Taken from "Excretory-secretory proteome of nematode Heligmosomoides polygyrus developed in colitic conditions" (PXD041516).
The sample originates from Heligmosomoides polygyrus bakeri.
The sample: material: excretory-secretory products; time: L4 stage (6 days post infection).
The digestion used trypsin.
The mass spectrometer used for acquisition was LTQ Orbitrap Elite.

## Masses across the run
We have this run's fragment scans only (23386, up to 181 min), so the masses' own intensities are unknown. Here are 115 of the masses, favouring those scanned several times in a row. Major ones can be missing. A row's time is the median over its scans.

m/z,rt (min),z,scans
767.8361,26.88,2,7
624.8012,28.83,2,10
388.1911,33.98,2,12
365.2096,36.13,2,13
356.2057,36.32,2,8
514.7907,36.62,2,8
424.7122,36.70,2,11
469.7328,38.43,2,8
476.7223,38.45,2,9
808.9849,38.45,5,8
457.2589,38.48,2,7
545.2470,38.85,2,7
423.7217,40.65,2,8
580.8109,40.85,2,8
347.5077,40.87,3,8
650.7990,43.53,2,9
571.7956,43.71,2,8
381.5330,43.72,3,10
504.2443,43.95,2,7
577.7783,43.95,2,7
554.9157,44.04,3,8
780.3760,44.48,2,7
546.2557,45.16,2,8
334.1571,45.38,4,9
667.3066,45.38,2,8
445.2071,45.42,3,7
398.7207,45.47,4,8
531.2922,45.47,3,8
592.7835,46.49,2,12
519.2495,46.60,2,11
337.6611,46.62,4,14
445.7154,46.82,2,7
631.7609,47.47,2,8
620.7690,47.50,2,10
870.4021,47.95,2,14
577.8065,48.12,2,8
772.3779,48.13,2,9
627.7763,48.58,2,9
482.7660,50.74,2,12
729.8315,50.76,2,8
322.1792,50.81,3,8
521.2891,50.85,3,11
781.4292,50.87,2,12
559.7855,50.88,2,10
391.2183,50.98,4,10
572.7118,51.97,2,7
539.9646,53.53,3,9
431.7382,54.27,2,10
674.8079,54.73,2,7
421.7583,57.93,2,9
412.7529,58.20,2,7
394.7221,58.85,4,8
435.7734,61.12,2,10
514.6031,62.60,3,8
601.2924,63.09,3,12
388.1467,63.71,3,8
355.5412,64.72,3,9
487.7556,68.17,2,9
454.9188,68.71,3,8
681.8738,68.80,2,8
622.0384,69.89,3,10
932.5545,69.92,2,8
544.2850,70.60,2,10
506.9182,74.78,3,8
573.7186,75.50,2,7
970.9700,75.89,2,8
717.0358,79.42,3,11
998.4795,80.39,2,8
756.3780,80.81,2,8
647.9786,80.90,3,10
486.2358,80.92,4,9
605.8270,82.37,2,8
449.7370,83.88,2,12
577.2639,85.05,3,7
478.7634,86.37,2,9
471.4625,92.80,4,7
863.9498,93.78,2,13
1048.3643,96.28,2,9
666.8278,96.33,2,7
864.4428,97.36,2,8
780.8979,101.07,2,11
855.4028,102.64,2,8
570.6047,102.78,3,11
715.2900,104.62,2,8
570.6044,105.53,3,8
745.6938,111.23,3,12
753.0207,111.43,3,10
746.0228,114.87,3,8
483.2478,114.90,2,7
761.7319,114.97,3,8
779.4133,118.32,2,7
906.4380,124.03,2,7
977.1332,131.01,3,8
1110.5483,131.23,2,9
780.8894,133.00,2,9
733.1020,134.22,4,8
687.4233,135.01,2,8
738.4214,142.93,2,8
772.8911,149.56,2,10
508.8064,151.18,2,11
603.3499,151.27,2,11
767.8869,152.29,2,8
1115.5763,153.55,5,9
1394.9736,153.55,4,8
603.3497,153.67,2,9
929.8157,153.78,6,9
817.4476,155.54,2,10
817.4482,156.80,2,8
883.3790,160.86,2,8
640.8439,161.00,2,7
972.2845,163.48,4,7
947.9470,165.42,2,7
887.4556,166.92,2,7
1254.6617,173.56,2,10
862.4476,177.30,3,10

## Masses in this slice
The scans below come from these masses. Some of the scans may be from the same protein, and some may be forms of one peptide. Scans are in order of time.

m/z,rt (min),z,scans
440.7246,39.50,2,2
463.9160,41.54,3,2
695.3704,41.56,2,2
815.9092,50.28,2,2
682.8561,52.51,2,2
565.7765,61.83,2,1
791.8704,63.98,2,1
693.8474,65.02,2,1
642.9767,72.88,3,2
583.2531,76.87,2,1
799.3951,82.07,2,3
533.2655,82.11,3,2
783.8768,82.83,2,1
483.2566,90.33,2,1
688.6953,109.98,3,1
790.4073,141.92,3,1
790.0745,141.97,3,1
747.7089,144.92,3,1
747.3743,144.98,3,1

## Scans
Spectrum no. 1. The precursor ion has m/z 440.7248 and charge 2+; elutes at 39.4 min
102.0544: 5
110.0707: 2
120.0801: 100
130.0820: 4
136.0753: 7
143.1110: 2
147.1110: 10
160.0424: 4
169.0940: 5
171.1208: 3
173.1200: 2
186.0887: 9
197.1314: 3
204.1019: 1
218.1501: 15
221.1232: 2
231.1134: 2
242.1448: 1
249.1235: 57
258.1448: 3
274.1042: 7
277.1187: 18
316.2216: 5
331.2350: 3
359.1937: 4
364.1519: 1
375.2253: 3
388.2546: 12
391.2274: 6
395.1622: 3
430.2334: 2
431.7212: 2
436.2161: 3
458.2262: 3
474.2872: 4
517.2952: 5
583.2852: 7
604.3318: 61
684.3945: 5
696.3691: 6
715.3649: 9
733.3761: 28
Peak assignments: immonium F at 120.0801, y6+ at 604.3318, a2+ at 249.1235, y7+ at 733.3761, b2+ at 277.1187, y2+ at 218.1501, y4+ at 388.2546, y1+ at 147.1110, y7-H2O+ at 715.3649, internal-SEG at 274.1042, y5+ at 517.2952, immonium E at 102.0544, y3+ at 331.2350, precursor-H2O++ at 431.7212, b3+ at 364.1519
Match: FESEGLAK 0.99
From: Myosin-3 (HPBE_LOCUS11362, A0A183FTG3)

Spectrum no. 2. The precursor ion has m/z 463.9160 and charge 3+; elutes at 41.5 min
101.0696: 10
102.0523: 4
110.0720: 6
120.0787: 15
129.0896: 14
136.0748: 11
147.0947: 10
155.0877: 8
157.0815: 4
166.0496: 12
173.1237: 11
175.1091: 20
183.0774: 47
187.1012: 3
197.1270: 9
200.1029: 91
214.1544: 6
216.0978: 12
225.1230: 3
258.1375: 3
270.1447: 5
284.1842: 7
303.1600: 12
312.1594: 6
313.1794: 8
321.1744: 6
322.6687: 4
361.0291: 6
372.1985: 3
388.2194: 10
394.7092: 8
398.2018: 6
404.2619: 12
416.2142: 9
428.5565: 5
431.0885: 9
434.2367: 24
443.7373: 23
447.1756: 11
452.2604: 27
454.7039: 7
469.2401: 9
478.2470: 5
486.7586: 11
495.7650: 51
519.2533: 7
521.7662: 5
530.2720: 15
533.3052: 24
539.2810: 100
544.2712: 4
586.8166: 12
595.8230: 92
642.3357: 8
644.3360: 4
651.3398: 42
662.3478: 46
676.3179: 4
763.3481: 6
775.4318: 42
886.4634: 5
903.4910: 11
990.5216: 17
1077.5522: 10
Peak assignments: y9++ at 539.2810, y10++ at 595.8230, b2+ at 200.1029, y8++ at 495.7650, b2-NH3+ at 183.0774, y5+ at 662.3478, y11-NH3++ at 651.3398, y6+ at 775.4318, y4+ at 533.3052, y7-NH3++ at 443.7373, y8+ at 990.5216, y9-H2O++ at 530.2720, y3+ at 404.2619, internal-SQ at 216.0978, y10-H2O++ at 586.8166, y7+ at 903.4910, y8-H2O++ at 486.7586, y6++ at 388.2194, immonium Q at 101.0696, y9+ at 1077.5522, b5-H2O+ at 469.2401, internal-QLSS at 416.2142, y7-NH3+ at 886.4634, y5-H2O+ at 644.3360, y5-H2O++ at 322.6687
Match: AQLSSQLEETKR 0.99
From: Myosin-3 (HPBE_LOCUS11362, A0A183FTG3)

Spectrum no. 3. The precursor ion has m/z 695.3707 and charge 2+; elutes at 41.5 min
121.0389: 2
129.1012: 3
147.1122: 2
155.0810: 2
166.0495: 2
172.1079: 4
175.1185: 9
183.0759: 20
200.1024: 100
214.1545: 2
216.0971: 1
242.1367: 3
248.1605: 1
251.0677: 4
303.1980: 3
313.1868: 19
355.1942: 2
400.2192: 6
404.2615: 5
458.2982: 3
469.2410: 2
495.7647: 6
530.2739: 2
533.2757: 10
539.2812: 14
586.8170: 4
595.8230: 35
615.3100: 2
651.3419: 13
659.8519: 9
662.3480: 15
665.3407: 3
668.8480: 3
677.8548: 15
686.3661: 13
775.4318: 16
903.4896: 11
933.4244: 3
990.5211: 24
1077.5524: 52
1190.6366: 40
The same neutral mass as scan 2, in a different charge state and at about the same time. The peaks in common include that scan's y5+, y6+, y7+, y8+, y8++, y9+, y9++ and y10++.
Peak assignments: b2+ at 200.1024, y9+ at 1077.5524, y10+ at 1190.6366, y10++ at 595.8230, y8+ at 990.5211, b2-NH3+ at 183.0759, b3+ at 313.1868, y6+ at 775.4318, y5+ at 662.3480, y9++ at 539.2812, precursor-H2O++ at 686.3661, y11-NH3++ at 651.3419, y7+ at 903.4896, y1+ at 175.1185, y11++ at 659.8519, b4+ at 400.2192, y8++ at 495.7647, y3+ at 404.2615, a2+ at 172.1079, y10-H2O++ at 586.8170, b5-H2O+ at 469.2410, b6+ at 615.3100, y9-H2O++ at 530.2739, internal-SQ at 216.0971
Match: AQLSSQLEETKR 0.99
From: Myosin-3 (HPBE_LOCUS11362, A0A183FTG3)

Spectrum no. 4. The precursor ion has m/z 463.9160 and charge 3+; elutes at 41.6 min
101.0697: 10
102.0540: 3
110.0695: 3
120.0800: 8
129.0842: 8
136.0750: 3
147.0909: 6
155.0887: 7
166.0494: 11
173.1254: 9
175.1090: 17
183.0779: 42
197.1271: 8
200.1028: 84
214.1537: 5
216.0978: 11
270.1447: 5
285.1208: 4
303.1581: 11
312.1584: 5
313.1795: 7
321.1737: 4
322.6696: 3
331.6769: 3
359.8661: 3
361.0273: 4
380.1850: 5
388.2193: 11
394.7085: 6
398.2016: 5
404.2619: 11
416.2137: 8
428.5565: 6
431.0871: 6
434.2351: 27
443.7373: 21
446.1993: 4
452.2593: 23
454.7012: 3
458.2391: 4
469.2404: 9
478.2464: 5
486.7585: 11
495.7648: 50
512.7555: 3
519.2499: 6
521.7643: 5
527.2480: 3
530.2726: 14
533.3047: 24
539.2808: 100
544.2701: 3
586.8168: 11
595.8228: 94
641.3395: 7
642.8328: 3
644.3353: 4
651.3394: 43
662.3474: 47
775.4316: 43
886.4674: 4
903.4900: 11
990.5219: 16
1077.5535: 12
Same precursor as scan 2 and at about the same time. The peaks in common include scan 2's y6+, y6++, y7+, y8+, y8++, y9+, y9++ and y10++.
Peak assignments: y9++ at 539.2808, y10++ at 595.8228, b2+ at 200.1028, y8++ at 495.7648, y5+ at 662.3474, y6+ at 775.4316, y11-NH3++ at 651.3394, b2-NH3+ at 183.0779, y4+ at 533.3047, y7-NH3++ at 443.7373, y8+ at 990.5219, y9-H2O++ at 530.2726, y9+ at 1077.5535, y3+ at 404.2619, y6++ at 388.2193, y10-H2O++ at 586.8168, y7+ at 903.4900, internal-SQ at 216.0978, y8-H2O++ at 486.7585, immonium Q at 101.0697, b5-H2O+ at 469.2404, internal-QLSS at 416.2137, y7-NH3+ at 886.4674, y5-H2O+ at 644.3353, precursor-NH3+++ at 458.2391, immonium E at 102.0540, y5++ at 331.6769, y5-H2O++ at 322.6696
Match: AQLSSQLEETKR 0.99
From: Myosin-3 (HPBE_LOCUS11362, A0A183FTG3)

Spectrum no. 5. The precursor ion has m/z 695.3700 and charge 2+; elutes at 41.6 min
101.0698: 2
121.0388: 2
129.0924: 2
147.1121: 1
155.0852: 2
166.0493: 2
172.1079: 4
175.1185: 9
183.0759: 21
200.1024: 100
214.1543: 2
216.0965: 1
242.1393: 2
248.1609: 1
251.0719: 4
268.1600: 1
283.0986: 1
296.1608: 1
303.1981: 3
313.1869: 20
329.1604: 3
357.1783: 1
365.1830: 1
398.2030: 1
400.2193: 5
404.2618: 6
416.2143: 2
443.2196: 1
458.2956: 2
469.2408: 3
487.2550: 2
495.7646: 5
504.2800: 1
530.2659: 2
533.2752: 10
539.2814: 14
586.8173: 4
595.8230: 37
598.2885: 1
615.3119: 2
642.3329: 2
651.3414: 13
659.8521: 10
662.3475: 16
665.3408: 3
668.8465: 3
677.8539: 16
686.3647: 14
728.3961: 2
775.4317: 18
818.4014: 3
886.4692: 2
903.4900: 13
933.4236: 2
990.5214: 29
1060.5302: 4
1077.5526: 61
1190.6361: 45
Same neutral mass as scan 2, in a different charge state and at about the same time. Recurring here: scan 2's y5+, y6+, y7+, y8+, y8++, y9+, y9++ and y10++.
Peak assignments: b2+ at 200.1024, y9+ at 1077.5526, y10+ at 1190.6361, y10++ at 595.8230, y8+ at 990.5214, b2-NH3+ at 183.0759, b3+ at 313.1869, y6+ at 775.4317, y5+ at 662.3475, precursor-H2O++ at 686.3647, y9++ at 539.2814, y11-NH3++ at 651.3414, y7+ at 903.4900, y11++ at 659.8521, y1+ at 175.1185, y3+ at 404.2618, b4+ at 400.2193, y8++ at 495.7646, y9-NH3+ at 1060.5302, y10-H2O++ at 586.8173, a2+ at 172.1079, b5-H2O+ at 469.2408, b6+ at 615.3119, b7+ at 728.3961, internal-QLSS at 416.2143, y7-NH3+ at 886.4692, b5+ at 487.2550, immonium Q at 101.0698, b3-NH3+ at 296.1608, internal-SQ at 216.0965, b6-NH3+ at 598.2885
Match: AQLSSQLEETKR 0.99
From: Myosin-3 (HPBE_LOCUS11362, A0A183FTG3)

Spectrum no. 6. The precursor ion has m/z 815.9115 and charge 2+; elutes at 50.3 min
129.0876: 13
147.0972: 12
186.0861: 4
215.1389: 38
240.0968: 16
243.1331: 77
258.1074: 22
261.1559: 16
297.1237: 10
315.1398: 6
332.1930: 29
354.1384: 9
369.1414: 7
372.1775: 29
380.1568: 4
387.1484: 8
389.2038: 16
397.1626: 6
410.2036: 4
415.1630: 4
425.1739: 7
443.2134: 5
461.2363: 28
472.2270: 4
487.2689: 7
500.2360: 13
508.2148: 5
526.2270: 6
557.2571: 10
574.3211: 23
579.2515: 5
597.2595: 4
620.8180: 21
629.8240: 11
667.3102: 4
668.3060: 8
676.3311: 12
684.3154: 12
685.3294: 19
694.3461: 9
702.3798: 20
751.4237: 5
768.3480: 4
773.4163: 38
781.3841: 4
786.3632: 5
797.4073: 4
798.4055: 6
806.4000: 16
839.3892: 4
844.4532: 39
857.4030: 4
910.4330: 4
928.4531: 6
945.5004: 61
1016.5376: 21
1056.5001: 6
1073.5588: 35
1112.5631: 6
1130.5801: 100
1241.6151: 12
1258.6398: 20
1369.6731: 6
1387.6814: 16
Peak assignments: y12+ at 1130.5801, b2+ at 243.1331, y9+ at 945.5004, y8+ at 844.4532, a2+ at 215.1389, y7+ at 773.4163, y11+ at 1073.5588, y3+ at 332.1930, b3+ at 372.1775, y4+ at 461.2363, y5+ at 574.3211, internal-EQ at 258.1074, y13-H2O++ at 620.8180, y10+ at 1016.5376, y6+ at 702.3798, y13+ at 1258.6398, y2+ at 261.1559, precursor-H2O++ at 806.4000, internal-EQ-H2O at 240.0968, y14+ at 1387.6814, b4+ at 500.2360, y13-NH3+ at 1241.6151, y13++ at 629.8240, b5+ at 557.2571, y14++ at 694.3461, internal-EEQ at 387.1484, internal-EEQ-H2O at 369.1414, b11+ at 1056.5001, b14+ at 1369.6731, y12-H2O+ at 1112.5631, b8+ at 786.3632, b8-H2O+ at 768.3480, b7-H2O+ at 667.3102, b10-H2O+ at 910.4330, b9-H2O+ at 839.3892, b9+ at 857.4030, internal-QG at 186.0861
Match: LEEQGGATAAQLEANK at M+1 0.99
From: Myosin-3 (HPBE_LOCUS11362, A0A183FTG3)

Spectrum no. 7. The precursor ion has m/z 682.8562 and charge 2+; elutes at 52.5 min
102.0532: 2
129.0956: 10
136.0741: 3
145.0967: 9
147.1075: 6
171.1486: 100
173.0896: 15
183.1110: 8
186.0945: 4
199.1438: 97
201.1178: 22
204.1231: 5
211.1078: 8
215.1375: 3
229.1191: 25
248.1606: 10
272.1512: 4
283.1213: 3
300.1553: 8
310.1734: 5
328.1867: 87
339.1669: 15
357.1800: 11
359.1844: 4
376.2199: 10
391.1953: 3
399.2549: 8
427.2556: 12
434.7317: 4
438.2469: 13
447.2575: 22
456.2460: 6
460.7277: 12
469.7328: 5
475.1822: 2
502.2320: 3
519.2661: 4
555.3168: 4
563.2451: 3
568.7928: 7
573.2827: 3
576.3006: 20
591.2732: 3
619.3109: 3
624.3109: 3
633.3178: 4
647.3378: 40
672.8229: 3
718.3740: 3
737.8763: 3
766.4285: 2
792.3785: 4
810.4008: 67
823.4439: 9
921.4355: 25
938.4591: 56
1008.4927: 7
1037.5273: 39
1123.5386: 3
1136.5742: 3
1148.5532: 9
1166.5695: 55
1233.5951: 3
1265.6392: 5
Peak assignments: a2+ at 171.1486, b2+ at 199.1438, b3+ at 328.1867, y7+ at 810.4008, y8+ at 938.4591, y10+ at 1166.5695, y6+ at 647.3378, y9+ at 1037.5273, internal-VE at 229.1191, y8-NH3+ at 921.4355, y4+ at 447.2575, y5+ at 576.3006, internal-EVQ-H2O at 339.1669, b4+ at 427.2556, y8-H2O++ at 460.7277, internal-EVQ at 357.1800, y2+ at 248.1606, y3+ at 376.2199, y10-H2O+ at 1148.5532, internal-VE-H2O at 211.1078, internal-VEVQ at 456.2460, y8++ at 469.7328, b3-H2O+ at 310.1734, y11+ at 1265.6392, y11++ at 633.3178, b5+ at 555.3168, y9++ at 519.2661, immonium Y at 136.0741, internal-VQY at 391.1953, b6+ at 718.3740
Match: VVEVQYAEAQTK 0.99
From: Myosin-3 (HPBE_LOCUS11362, A0A183FTG3)

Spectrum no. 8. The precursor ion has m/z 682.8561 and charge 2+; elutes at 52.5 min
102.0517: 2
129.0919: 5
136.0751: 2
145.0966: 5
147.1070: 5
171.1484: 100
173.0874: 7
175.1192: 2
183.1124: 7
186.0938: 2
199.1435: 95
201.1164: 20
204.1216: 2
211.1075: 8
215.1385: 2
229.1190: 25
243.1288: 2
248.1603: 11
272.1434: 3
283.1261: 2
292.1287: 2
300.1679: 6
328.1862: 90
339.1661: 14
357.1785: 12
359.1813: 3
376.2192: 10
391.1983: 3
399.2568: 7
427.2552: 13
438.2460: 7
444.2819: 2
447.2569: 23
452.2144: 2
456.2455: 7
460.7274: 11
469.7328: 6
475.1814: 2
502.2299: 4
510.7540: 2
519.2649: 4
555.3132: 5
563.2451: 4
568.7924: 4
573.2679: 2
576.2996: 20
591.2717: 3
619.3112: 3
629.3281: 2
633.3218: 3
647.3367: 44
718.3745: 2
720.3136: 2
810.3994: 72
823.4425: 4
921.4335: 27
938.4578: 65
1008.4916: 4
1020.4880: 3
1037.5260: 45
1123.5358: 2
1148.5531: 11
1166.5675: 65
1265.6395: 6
Same precursor as scan 7 and at about the same time. The peaks in common include scan 7's y7+, y8+, y8++, y9+, y9++, y10+, y11+ and y11++.
Peak assignments: a2+ at 171.1484, b2+ at 199.1435, b3+ at 328.1862, y7+ at 810.3994, y8+ at 938.4578, y10+ at 1166.5675, y9+ at 1037.5260, y6+ at 647.3367, y8-NH3+ at 921.4335, internal-VE at 229.1190, y4+ at 447.2569, y5+ at 576.2996, internal-EVQ-H2O at 339.1661, b4+ at 427.2552, internal-EVQ at 357.1785, y8-H2O++ at 460.7274, y10-H2O+ at 1148.5531, y2+ at 248.1603, y3+ at 376.2192, internal-VE-H2O at 211.1075, internal-VEVQ at 456.2455, a4+ at 399.2568, y11+ at 1265.6395, y8++ at 469.7328, b5+ at 555.3132, y9++ at 519.2649, y11++ at 633.3218, internal-VQY at 391.1983, b6+ at 718.3745, internal-QY at 292.1287, y6-H2O+ at 629.3281, y9-NH3++ at 510.7540, immonium Y at 136.0751
Match: VVEVQYAEAQTK 0.99
From: Myosin-3 (HPBE_LOCUS11362, A0A183FTG3)

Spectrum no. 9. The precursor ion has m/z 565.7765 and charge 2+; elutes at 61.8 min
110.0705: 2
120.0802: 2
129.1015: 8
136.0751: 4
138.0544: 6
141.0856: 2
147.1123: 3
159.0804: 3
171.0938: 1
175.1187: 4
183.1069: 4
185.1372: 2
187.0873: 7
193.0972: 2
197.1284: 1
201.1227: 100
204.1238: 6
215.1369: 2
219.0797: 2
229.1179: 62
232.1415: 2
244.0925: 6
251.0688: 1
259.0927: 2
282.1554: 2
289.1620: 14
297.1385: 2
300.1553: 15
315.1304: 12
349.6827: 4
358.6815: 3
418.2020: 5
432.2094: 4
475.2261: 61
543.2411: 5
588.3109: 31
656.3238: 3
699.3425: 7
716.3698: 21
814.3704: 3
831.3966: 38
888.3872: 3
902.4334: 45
Peak assignments: a2+ at 201.1227, b2+ at 229.1179, y5+ at 475.2261, y9+ at 902.4334, y8+ at 831.3966, y6+ at 588.3109, y7+ at 716.3698, b3+ at 300.1553, y3+ at 289.1620, internal-ADQ at 315.1304, y7-NH3+ at 699.3425, internal-DQ at 244.0925, b5+ at 543.2411, y4+ at 418.2020, y7-H2O++ at 349.6827, y1+ at 175.1187, y8-NH3+ at 814.3704, b6+ at 656.3238, y2+ at 232.1415
Match: DLADQLGEGGR 0.99
From: Myosin-3 (HPBE_LOCUS11362, A0A183FTG3)

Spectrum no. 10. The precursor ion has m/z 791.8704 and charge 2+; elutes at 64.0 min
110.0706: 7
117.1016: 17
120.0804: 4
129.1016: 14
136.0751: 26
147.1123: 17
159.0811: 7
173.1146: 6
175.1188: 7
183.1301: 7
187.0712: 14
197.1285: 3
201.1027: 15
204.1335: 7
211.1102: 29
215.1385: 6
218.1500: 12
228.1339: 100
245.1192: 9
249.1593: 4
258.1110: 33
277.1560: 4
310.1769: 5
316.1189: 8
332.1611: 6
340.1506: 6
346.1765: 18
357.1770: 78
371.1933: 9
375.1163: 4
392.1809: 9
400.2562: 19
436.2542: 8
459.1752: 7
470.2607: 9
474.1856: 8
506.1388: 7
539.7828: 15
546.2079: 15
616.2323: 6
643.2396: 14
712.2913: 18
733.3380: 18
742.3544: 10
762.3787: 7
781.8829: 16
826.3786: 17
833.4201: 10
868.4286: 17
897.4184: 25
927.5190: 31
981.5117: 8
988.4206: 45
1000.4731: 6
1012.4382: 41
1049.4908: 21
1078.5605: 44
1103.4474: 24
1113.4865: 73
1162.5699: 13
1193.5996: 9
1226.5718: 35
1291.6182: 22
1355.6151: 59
Peak assignments: b2+ at 228.1339, b3+ at 357.1770, y10+ at 1113.4865, y12+ at 1355.6151, y9+ at 1012.4382, y11+ at 1226.5718, internal-QE at 258.1110, b2-NH3+ at 211.1102, y8+ at 897.4184, y12-CH4SO+ at 1291.6182, y10-CH4SO+ at 1049.4908, y13-H2O++ at 733.3380, y1+ at 147.1123, y7+ at 826.3786, y1-H2O+ at 129.1016, internal-DA at 187.0712, y11-CH4SO+ at 1162.5699, y2+ at 218.1500, y8-CH4SO+ at 833.4201, b4+ at 470.2607, internal-QEL at 371.1933, y4+ at 436.2542, y7-CH4SO+ at 762.3787, internal-LT at 215.1385, b3-NH3+ at 340.1506, immonium F at 120.0804, internal-LT-H2O at 197.1285
Match: VQELTDANEM[Oxidation]AFAK 0.90
From: Myosin-3 (HPBE_LOCUS11362, A0A183FTG3)

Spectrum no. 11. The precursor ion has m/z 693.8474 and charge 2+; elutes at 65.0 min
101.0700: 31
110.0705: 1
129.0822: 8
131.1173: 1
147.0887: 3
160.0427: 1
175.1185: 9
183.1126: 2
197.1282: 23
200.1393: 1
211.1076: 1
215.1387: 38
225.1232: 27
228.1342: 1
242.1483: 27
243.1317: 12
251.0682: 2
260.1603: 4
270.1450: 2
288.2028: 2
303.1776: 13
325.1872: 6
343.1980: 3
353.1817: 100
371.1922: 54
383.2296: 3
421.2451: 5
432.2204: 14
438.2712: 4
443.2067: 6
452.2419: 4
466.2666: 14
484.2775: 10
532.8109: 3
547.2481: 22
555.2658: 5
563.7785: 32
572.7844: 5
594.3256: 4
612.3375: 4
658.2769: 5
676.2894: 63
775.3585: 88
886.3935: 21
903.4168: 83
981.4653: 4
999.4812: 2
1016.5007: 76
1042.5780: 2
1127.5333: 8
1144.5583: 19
Peak assignments: b3-H2O+ at 353.1817, y6+ at 775.3585, y7+ at 903.4168, y8+ at 1016.5007, y5+ at 676.2894, b3+ at 371.1922, a2+ at 215.1387, y9-H2O++ at 563.7785, immonium Q at 101.0700, internal-LQ at 242.1483, b2-H2O+ at 225.1232, y4+ at 547.2481, y7-NH3+ at 886.3935, y9+ at 1144.5583, b4-H2O+ at 466.2666, y3+ at 432.2204, y2+ at 303.1776, b2+ at 243.1317, b4+ at 484.2775, y1+ at 175.1185, y9-NH3+ at 1127.5333, y7-H2O++ at 443.2067, y5-H2O+ at 658.2769, y9++ at 572.7844, b5-H2O+ at 594.3256, b5+ at 612.3375, a3+ at 343.1980, y8-NH3+ at 999.4812, internal-QV at 228.1342, internal-QV-CO at 200.1393
Match: ELQLQVEDEQR 0.99
From: Myosin-3 (HPBE_LOCUS11362, A0A183FTG3)

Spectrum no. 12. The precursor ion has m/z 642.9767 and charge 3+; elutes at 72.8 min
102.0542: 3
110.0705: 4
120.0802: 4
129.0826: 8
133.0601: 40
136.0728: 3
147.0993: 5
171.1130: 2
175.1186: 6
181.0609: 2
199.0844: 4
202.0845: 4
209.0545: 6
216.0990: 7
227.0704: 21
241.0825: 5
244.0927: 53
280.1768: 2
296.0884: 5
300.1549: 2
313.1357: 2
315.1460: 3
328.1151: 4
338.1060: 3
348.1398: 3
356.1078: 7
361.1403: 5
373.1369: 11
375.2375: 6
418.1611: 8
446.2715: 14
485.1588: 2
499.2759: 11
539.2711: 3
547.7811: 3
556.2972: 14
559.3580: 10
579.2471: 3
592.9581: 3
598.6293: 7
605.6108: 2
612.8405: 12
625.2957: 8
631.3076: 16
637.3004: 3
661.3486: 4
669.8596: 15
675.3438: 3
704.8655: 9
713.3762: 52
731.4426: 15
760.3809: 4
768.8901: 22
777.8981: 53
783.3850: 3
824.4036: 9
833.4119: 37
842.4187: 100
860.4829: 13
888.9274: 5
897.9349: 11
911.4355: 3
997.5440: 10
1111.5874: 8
Peak assignments: y15++ at 842.4187, y14++ at 777.8981, b2+ at 244.0927, y13++ at 713.3762, y15-H2O++ at 833.4119, y14-H2O++ at 768.8901, b2-NH3+ at 227.0704, y7+ at 731.4426, y12++ at 669.8596, y4+ at 446.2715, y10++ at 556.2972, y8+ at 860.4829, y11++ at 612.8405, y16-NH3++ at 897.9349, b3+ at 373.1369, y9++ at 499.2759, y9+ at 997.5440, y5+ at 559.3580, y13-NH3++ at 704.8655, y10+ at 1111.5874, b3-NH3+ at 356.1078, a2+ at 216.0990, y3+ at 375.2375, y1+ at 175.1186, internal-SN at 202.0845, immonium H at 110.0705, y12-NH3++ at 661.3486, precursor-NH3+++ at 637.3004, y10-NH3++ at 547.7811, immonium E at 102.0542, b4-NH3+ at 485.1588
Match: DQEESNLNHETALASLR 0.99
From: Myosin-3 (HPBE_LOCUS11362, A0A183FTG3)

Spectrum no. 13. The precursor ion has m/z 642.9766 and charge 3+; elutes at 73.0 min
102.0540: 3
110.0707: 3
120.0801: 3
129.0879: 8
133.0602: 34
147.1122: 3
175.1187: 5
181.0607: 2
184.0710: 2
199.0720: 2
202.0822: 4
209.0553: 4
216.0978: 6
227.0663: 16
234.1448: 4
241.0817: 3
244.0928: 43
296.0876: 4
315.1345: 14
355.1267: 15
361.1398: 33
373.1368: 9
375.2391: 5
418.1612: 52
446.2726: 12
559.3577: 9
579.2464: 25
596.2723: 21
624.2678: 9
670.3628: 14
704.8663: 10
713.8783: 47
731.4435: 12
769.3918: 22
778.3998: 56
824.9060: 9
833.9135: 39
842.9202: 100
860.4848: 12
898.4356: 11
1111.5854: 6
Same precursor as scan 12 and at about the same time. Shared peaks include that scan's b3+, y1+, y3+, y4+, y5+, y7+, y8+ and y10+.
Peak assignments: b2+ at 244.0928, y15-NH3++ at 833.9135, y14-NH3++ at 769.3918, b2-NH3+ at 227.0663, b3-H2O+ at 355.1267, y4+ at 446.2726, y7+ at 731.4435, y8+ at 860.4848, y13-NH3++ at 704.8663, b3+ at 373.1368, y5+ at 559.3577, y10+ at 1111.5854, a2+ at 216.0978, y1+ at 175.1187, y3+ at 375.2391, immonium H at 110.0707, immonium E at 102.0540
Match: DQEESNLNHETALASLR 0.99
From: Myosin-3 (HPBE_LOCUS11362, A0A183FTG3)

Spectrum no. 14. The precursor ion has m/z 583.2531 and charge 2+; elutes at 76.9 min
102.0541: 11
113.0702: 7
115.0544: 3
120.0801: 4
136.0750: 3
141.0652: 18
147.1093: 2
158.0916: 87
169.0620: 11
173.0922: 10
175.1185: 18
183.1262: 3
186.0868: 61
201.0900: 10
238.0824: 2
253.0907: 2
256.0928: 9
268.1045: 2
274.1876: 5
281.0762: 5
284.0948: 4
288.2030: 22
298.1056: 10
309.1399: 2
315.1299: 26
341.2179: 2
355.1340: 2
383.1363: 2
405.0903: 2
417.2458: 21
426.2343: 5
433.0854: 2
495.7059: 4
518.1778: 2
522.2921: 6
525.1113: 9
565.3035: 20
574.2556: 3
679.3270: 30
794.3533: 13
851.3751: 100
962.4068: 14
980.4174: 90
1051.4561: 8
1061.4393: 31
Peak assignments: y7+ at 851.3751, y8+ at 980.4174, a2+ at 158.0916, b2+ at 186.0868, y5+ at 679.3270, b3+ at 315.1299, y2+ at 288.2030, y3+ at 417.2458, y1+ at 175.1185, y8-H2O+ at 962.4068, y6+ at 794.3533, immonium E at 102.0541, b2-NH3+ at 169.0620, b3-NH3+ at 298.1056, y9+ at 1051.4561
Match: NAEGDC[Methylthio]IELR 0.99
From: Myosin-3 (HPBE_LOCUS11362, A0A183FTG3)

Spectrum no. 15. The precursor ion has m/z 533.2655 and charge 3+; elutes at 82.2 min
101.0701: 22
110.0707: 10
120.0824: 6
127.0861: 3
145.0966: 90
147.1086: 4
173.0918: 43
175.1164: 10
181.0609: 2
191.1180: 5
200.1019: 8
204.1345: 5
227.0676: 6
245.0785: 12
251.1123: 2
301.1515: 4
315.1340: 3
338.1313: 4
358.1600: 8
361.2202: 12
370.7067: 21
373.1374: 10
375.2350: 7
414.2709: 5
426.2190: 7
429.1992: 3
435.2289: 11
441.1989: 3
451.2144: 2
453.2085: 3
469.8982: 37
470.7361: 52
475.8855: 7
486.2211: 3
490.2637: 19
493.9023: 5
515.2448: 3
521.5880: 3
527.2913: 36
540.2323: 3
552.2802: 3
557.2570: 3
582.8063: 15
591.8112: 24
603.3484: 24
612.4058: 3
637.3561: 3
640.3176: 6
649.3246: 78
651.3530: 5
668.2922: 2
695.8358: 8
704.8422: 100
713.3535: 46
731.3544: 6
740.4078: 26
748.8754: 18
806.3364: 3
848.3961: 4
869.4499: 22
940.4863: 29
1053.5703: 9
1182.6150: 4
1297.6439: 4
Peak assignments: y12-NH3++ at 704.8422, a2+ at 145.0966, y11++ at 649.3246, y12++ at 713.3535, b2+ at 173.0918, y9++ at 527.2913, y8+ at 940.4863, y6+ at 740.4078, y5+ at 603.3484, y10++ at 591.8112, immonium Q at 101.0701, y7+ at 869.4499, y6++ at 370.7067, y4+ at 490.2637, y13++ at 748.8754, y10-H2O++ at 582.8063, internal-DE at 245.0785, y3+ at 361.2202, y7++ at 435.2289, internal-QDE at 373.1374, immonium H at 110.0707, y9+ at 1053.5703, internal-AQ at 200.1019, internal-DEL at 358.1600, y7-H2O++ at 426.2190, internal-DE-H2O at 227.0676, y11-H2O++ at 640.3176, y10+ at 1182.6150, b3+ at 301.1515, y11+ at 1297.6439, internal-DELA at 429.1992, internal-QDEL at 486.2211
Match: TAQDELAEHLESVR 0.99
From: Myosin-3 (HPBE_LOCUS11362, A0A183FTG3)

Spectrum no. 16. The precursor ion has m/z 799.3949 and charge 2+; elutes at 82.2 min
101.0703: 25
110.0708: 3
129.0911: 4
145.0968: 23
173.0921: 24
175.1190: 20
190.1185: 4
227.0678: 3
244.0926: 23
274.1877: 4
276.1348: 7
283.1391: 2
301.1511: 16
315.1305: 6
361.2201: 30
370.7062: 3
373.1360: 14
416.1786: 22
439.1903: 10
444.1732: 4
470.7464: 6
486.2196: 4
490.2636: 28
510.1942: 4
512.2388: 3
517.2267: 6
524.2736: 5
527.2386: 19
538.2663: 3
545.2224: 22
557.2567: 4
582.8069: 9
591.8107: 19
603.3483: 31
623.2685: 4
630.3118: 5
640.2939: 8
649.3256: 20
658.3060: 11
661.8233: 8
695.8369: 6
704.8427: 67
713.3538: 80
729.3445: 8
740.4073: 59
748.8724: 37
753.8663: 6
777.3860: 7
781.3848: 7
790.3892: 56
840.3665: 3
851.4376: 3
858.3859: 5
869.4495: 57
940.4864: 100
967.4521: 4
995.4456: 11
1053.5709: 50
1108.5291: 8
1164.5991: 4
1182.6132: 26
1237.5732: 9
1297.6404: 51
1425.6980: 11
Same neutral mass as scan 15, in a different charge state and at about the same time. Shared peaks include scan 15's y8+, y9+, y10+, y10++, y11+, y11++, y12++ and y13++.
Peak assignments: y8+ at 940.4864, y12++ at 713.3538, y12-NH3++ at 704.8427, y6+ at 740.4073, y7+ at 869.4495, precursor-H2O++ at 790.3892, y11+ at 1297.6404, y9+ at 1053.5709, y13++ at 748.8724, y5+ at 603.3483, y3+ at 361.2201, y4+ at 490.2636, y10+ at 1182.6132, immonium Q at 101.0703, b2+ at 173.0921, a2+ at 145.0968, internal-QD at 244.0926, b5+ at 545.2224, b4+ at 416.1786, y1+ at 175.1190, y11++ at 649.3256, y10++ at 591.8107, b3+ at 301.1511, internal-QDE at 373.1360, b6+ at 658.3060, y12+ at 1425.6980, b9+ at 995.4456, y10-H2O++ at 582.8069, b11+ at 1237.5732, b6-H2O+ at 640.2939, b7+ at 729.3445, b10+ at 1108.5291, internal-AQD at 315.1305, a5+ at 517.2267, y8++ at 470.7464, b8+ at 858.3859, a6+ at 630.3118, y2+ at 274.1877, internal-QDEL at 486.2196, a9+ at 967.4521, internal-AQDE at 444.1732, y10-H2O+ at 1164.5991, y7-H2O+ at 851.4376, immonium H at 110.0708, b3-H2O+ at 283.1391
Match: TAQDELAEHLESVR 0.99
From: Myosin-3 (HPBE_LOCUS11362, A0A183FTG3)

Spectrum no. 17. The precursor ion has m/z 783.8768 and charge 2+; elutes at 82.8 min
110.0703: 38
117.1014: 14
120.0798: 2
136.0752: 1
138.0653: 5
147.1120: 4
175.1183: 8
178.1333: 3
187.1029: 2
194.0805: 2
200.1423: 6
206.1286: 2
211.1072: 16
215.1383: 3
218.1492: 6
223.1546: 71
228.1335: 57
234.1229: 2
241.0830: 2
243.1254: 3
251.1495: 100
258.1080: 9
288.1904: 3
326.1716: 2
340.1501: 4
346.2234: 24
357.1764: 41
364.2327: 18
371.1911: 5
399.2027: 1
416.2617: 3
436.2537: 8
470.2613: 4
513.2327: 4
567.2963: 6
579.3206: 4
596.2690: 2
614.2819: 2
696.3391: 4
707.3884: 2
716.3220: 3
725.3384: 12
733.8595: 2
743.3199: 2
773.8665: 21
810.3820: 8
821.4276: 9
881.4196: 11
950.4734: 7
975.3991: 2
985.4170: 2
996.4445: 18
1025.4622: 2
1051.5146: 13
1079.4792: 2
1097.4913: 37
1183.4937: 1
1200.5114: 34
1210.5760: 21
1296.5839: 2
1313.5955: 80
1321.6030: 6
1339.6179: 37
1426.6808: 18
Compared with scan 10, this peptide measures about 15.99 Da lighter. The peaks in common include that scan's b2+, b3+, b4+, y1+, y2+ and y4+. Shifted by that mass: that scan's y7+ to 810.3820, y8+ to 881.4196, y9+ to 996.4445, y10+ to 1097.4913, y11+ to 1210.5760.
Peak assignments: b2+ at 228.1335, b3+ at 357.1764, y10+ at 1097.4913, y12+ at 1339.6179, y11+ at 1210.5760, y9+ at 996.4445, b2-NH3+ at 211.1072, y13-H2O++ at 725.3384, y8+ at 881.4196, y4+ at 436.2537, y7+ at 810.3820, y5+ at 567.2963, y2+ at 218.1492, a2+ at 200.1423, y12-H2O+ at 1321.6030, internal-QEL at 371.1911, b4+ at 470.2613, y6+ at 696.3391, y1+ at 147.1120, b3-NH3+ at 340.1501, y10-H2O+ at 1079.4792, immonium F at 120.0798
Match: VQELTDANEMAFAK 0.99
From: Myosin-3 (HPBE_LOCUS11362, A0A183FTG3)

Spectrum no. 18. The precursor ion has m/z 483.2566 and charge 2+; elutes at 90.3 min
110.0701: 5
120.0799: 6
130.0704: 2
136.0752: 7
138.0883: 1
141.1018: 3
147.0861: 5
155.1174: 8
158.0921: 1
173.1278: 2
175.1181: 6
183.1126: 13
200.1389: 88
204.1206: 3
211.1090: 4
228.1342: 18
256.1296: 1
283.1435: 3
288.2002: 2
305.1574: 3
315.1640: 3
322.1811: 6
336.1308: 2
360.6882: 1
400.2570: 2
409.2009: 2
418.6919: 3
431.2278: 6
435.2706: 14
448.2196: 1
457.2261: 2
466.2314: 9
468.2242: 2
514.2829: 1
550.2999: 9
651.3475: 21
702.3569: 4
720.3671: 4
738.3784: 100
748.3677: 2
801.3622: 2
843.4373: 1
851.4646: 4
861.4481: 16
Peak assignments: y6+ at 738.3784, a2+ at 200.1389, y5+ at 651.3475, b2+ at 228.1342, y3+ at 435.2706, y4+ at 550.2999, immonium F at 120.0799, y1+ at 175.1181, y2+ at 322.1811, y6-H2O+ at 720.3671, y7+ at 851.4646, b2-NH3+ at 211.1090, y2-NH3+ at 305.1574, b3+ at 315.1640, y6-H2O++ at 360.6882, y1-NH3+ at 158.0921
Match: NLSTDLFR 0.99
From: Myosin-3 (HPBE_LOCUS11362, A0A183FTG3)

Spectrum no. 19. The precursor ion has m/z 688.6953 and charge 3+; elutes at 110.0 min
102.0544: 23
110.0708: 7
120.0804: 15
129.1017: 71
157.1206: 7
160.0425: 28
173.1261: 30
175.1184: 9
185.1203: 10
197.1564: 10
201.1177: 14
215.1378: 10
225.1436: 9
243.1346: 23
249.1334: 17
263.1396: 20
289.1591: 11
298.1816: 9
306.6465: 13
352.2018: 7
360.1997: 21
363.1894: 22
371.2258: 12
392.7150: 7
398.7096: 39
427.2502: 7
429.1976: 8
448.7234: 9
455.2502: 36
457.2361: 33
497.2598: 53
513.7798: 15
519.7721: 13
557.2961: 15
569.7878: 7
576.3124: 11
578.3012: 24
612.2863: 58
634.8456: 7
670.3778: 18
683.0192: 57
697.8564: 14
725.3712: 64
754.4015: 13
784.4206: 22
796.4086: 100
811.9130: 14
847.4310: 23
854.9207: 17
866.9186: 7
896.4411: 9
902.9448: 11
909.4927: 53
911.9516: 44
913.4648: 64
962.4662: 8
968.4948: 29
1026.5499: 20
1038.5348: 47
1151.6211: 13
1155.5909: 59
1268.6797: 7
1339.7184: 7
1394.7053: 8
Peak assignments: y7+ at 796.4086, b8+ at 913.4648, y6+ at 725.3712, b10+ at 1155.5909, y5+ at 612.2863, precursor-NH3+++ at 683.0192, y4+ at 497.2598, y8+ at 909.4927, y9+ at 1038.5348, y16++ at 911.9516, y7++ at 398.7096, y8++ at 455.2502, b8++ at 457.2361, y17++ at 968.4948, b10++ at 578.3012, immonium E at 102.0544, y15++ at 847.4310, internal-LE at 243.1346, y6++ at 363.1894, b7+ at 784.4206, y3+ at 360.1997, b9+ at 1026.5499, b6+ at 670.3778, y4++ at 249.1334, b9++ at 513.7798, b5+ at 557.2961, y12++ at 697.8564, y14++ at 811.9130, y10+ at 1151.6211, y5++ at 306.6465, y9++ at 519.7721, y13++ at 754.4015, b3+ at 371.2258, y16-H2O++ at 902.9448, y2+ at 289.1591, y10++ at 576.3124, internal-LE-CO at 215.1378, b8-NH3++ at 448.7234, y1+ at 175.1184, b8-NH3+ at 896.4411, internal-LEAD at 429.1976, y12+ at 1394.7053, b7++ at 392.7150, immonium H at 110.0708, b12+ at 1339.7184, b10-NH3++ at 569.7878, b11+ at 1268.6797, b11++ at 634.8456
Match: KLEADINELEIALDHANR 0.99
From: Myosin-3 (HPBE_LOCUS11362, A0A183FTG3)

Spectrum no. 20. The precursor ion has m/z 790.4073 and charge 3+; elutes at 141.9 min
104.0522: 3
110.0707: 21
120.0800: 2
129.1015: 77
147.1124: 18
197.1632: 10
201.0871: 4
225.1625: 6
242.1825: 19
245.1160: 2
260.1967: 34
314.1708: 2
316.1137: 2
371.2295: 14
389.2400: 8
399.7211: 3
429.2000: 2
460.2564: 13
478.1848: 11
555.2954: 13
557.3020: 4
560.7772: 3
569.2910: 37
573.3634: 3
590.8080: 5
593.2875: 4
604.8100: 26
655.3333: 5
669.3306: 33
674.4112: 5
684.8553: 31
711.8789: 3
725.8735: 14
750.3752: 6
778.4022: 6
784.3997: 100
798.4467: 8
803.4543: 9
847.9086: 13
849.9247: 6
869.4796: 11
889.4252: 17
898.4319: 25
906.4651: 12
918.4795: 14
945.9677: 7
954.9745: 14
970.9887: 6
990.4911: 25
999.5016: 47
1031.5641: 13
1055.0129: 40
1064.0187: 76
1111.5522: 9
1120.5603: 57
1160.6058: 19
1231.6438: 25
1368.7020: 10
Peak assignments: precursor-NH3+++ at 784.3997, y1-H2O+ at 129.1015, y19++ at 1064.0187, y20++ at 1120.5603, y18++ at 999.5016, b19++ at 1055.0129, b10++ at 569.2910, y2+ at 260.1967, b12++ at 669.3306, y12++ at 684.8553, b11++ at 604.8100, b18++ at 990.4911, b16++ at 898.4319, y11+ at 1231.6438, immonium H at 110.0707, y10+ at 1160.6058, y1+ at 147.1124, b16-H2O++ at 889.4252, b3+ at 371.2295, b17++ at 954.9745, b13++ at 725.8735, y8+ at 918.4795, y9+ at 1031.5641, b15++ at 847.9086, y16++ at 906.4651, b8+ at 869.4796, y12+ at 1368.7020, y7+ at 803.4543, b20++ at 1111.5522, y3+ at 389.2400, b17-H2O++ at 945.9677, y15++ at 849.9247, y17++ at 970.9887, b2-NH3+ at 225.1625, y13++ at 750.3752, y6+ at 674.4112, internal-AE at 201.0871, b10-NH3++ at 560.7772, y5+ at 573.3634, immonium M at 104.0522, b7++ at 399.7211, internal-AEL at 314.1708, internal-LEGE at 429.2000, internal-EGE at 316.1137
Match: KLEGELQAMHAELDETLAELK at M+1 0.99
From: Myosin-3 (HPBE_LOCUS11362, A0A183FTG3)

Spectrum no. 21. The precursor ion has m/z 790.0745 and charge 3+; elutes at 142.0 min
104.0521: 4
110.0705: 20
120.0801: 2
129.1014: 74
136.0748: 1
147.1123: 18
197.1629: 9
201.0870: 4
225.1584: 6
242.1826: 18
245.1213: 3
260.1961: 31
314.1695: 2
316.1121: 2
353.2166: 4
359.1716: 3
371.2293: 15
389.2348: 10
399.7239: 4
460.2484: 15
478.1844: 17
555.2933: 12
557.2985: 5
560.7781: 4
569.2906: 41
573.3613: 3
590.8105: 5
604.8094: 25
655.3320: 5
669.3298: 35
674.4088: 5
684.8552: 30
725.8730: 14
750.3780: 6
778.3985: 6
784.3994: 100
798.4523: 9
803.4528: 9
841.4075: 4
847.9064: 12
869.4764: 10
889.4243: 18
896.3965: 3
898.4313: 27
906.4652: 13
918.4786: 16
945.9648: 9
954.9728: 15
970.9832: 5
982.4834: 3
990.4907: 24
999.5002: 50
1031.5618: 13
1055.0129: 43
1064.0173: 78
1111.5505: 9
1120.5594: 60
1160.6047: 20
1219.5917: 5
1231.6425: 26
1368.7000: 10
Peak assignments: precursor-NH3+++ at 784.3994, y19++ at 1064.0173, y1-H2O+ at 129.1014, y20++ at 1120.5594, y18++ at 999.5002, b19++ at 1055.0129, b10++ at 569.2906, b12++ at 669.3298, y2+ at 260.1961, y12++ at 684.8552, b16++ at 898.4313, y11+ at 1231.6425, b11++ at 604.8094, b18++ at 990.4907, y10+ at 1160.6047, immonium H at 110.0705, y1+ at 147.1123, b16-H2O++ at 889.4243, y8+ at 918.4786, b17++ at 954.9728, b3+ at 371.2293, b13++ at 725.8730, y9+ at 1031.5618, y16++ at 906.4652, b15++ at 847.9064, b8+ at 869.4764, y12+ at 1368.7000, y7+ at 803.4528, b17-H2O++ at 945.9648, b20++ at 1111.5505, y13++ at 750.3780, b2-NH3+ at 225.1584, y6+ at 674.4088, y17++ at 970.9832, b5+ at 557.2985, internal-AE at 201.0870, b3-H2O+ at 353.2166, y15-NH3++ at 841.4075, b7++ at 399.7239, immonium M at 104.0521, b10-NH3++ at 560.7781, y5+ at 573.3613, internal-AEL at 314.1695, internal-EGE at 316.1121
Match: KLEGELQAMHAELDETLAELK 0.99
From: Myosin-3 (HPBE_LOCUS11362, A0A183FTG3)

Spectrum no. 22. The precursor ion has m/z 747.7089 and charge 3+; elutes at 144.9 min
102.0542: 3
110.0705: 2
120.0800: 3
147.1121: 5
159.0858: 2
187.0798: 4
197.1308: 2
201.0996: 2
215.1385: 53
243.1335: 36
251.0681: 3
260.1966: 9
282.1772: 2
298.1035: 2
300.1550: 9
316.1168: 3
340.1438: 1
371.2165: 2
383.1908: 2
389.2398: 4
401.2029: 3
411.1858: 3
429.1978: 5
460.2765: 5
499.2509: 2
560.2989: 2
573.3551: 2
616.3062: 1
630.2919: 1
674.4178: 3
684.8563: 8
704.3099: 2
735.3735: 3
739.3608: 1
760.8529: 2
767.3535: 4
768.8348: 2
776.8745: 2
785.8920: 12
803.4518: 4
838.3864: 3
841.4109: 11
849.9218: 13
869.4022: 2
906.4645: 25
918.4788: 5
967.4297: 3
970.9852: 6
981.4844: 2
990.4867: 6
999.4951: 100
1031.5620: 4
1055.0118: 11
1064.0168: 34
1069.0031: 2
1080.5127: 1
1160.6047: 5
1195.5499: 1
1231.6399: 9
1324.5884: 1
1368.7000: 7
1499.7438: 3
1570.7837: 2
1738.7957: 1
Peak assignments: y18++ at 999.4951, a2+ at 215.1385, b2+ at 243.1335, y19++ at 1064.0168, y16++ at 906.4645, y15++ at 849.9218, y14++ at 785.8920, y15-NH3++ at 841.4109, y19-H2O++ at 1055.0118, y11+ at 1231.6399, b3+ at 300.1550, y2+ at 260.1966, y12++ at 684.8563, y12+ at 1368.7000, y17++ at 970.9852, y18-H2O++ at 990.4867, b4+ at 429.1978, y10+ at 1160.6047, y8+ at 918.4788, y4+ at 460.2765, y1+ at 147.1121, y9+ at 1031.5620, y7+ at 803.4518, y3+ at 389.2398, immonium E at 102.0542, a4+ at 401.2029, b4-H2O+ at 411.1858, y13+ at 1499.7438, y5+ at 573.3551, immonium H at 110.0705, y14+ at 1570.7837, internal-AMH at 340.1438, b10+ at 1080.5127
Match: LEGELQAMHAELDETLAELK at M+1 0.99
From: Myosin-3 (HPBE_LOCUS11362, A0A183FTG3)

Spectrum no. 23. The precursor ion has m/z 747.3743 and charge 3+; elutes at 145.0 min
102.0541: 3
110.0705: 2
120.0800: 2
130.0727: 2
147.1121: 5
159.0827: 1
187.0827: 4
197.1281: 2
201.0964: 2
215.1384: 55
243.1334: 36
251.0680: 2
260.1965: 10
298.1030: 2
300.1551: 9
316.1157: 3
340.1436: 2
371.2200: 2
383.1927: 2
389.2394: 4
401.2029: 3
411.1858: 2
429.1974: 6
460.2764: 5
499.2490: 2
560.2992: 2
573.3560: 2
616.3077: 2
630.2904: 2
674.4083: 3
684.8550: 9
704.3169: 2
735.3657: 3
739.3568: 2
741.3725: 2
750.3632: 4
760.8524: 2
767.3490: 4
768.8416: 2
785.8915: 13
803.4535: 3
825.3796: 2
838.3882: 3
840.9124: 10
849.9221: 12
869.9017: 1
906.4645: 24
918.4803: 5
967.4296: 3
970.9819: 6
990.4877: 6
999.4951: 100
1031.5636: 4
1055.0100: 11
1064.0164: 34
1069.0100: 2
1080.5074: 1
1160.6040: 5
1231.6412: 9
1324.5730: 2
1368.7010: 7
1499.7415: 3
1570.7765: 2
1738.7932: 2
Relative to scan 21, the neutral mass is about 128.10 Da lighter. The peaks in common include that scan's y10+, y11+, y12+, y12++, y16++, y17++, y18++ and y19++. Moved by the same mass: that scan's b3+ to 243.1334 (b2+ here), b5+ to 429.1974 (b4+ here), b8+ to 741.3725 (b7+ here).
Peak assignments: y18++ at 999.4951, a2+ at 215.1384, b2+ at 243.1334, y19++ at 1064.0164, y16++ at 906.4645, y14++ at 785.8915, y15++ at 849.9221, y19-H2O++ at 1055.0100, y15-H2O++ at 840.9124, y2+ at 260.1965, b3+ at 300.1551, y12++ at 684.8550, y11+ at 1231.6412, y12+ at 1368.7010, y18-H2O++ at 990.4877, y17++ at 970.9819, b4+ at 429.1974, y10+ at 1160.6040, y8+ at 918.4803, y1+ at 147.1121, y4+ at 460.2764, y9+ at 1031.5636, y3+ at 389.2394, internal-EGE at 316.1157, y7+ at 803.4535, y6+ at 674.4083, immonium E at 102.0541, a4+ at 401.2029, y13+ at 1499.7415, b4-H2O+ at 411.1858, b7+ at 741.3725, y5+ at 573.3560, internal-EGE-H2O at 298.1030, b15-H2O++ at 825.3796, y14+ at 1570.7765, immonium H at 110.0705, internal-AMH at 340.1436, b10+ at 1080.5074
Match: LEGELQAMHAELDETLAELK 0.99
From: Myosin-3 (HPBE_LOCUS11362, A0A183FTG3)

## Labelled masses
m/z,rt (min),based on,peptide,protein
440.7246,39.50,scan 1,FESEGLAK,Myosin-3 (A0A183FTG3)
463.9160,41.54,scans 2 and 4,AQLSSQLEETKR,Myosin-3 (A0A183FTG3)
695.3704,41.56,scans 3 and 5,AQLSSQLEETKR,Myosin-3 (A0A183FTG3)
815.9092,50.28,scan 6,LEEQGGATAAQLEANK at M+1,Myosin-3 (A0A183FTG3)
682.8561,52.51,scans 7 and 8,VVEVQYAEAQTK,Myosin-3 (A0A183FTG3)
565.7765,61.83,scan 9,DLADQLGEGGR,Myosin-3 (A0A183FTG3)
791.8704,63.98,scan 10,VQELTDANEM[Oxidation]AFAK,Myosin-3 (A0A183FTG3)
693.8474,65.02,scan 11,ELQLQVEDEQR,Myosin-3 (A0A183FTG3)
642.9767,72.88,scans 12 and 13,DQEESNLNHETALASLR,Myosin-3 (A0A183FTG3)
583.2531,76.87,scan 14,NAEGDC[Methylthio]IELR,Myosin-3 (A0A183FTG3)
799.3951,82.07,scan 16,TAQDELAEHLESVR,Myosin-3 (A0A183FTG3)
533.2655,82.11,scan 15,TAQDELAEHLESVR,Myosin-3 (A0A183FTG3)
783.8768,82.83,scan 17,VQELTDANEMAFAK,Myosin-3 (A0A183FTG3)
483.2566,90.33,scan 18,NLSTDLFR,Myosin-3 (A0A183FTG3)
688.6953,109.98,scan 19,KLEADINELEIALDHANR,Myosin-3 (A0A183FTG3)
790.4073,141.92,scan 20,KLEGELQAMHAELDETLAELK at M+1,Myosin-3 (A0A183FTG3)
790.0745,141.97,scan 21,KLEGELQAMHAELDETLAELK,Myosin-3 (A0A183FTG3)
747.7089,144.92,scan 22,LEGELQAMHAELDETLAELK at M+1,Myosin-3 (A0A183FTG3)
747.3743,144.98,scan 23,LEGELQAMHAELDETLAELK,Myosin-3 (A0A183FTG3)

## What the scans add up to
- Scans 1, 2, 3, 4, 5, 6, 7, 8, 9, 10, 11, 12, 13, 14, 15, 16, 17, 18, 19, 20, 21, 22 and 23: 14 peptides of Myosin-3 (HPBE_LOCUS11362, A0A183FTG3). These scans cover residues 1170-1185, 1197-1213, 1271-1282, 1326-1337, 1395-1402, 1417-1430, 1535-1542, 1545-1558, 1570-1580, 1676-1693, 1711-1721, 1760-1769 and 1788-1808 of its 2017 residues.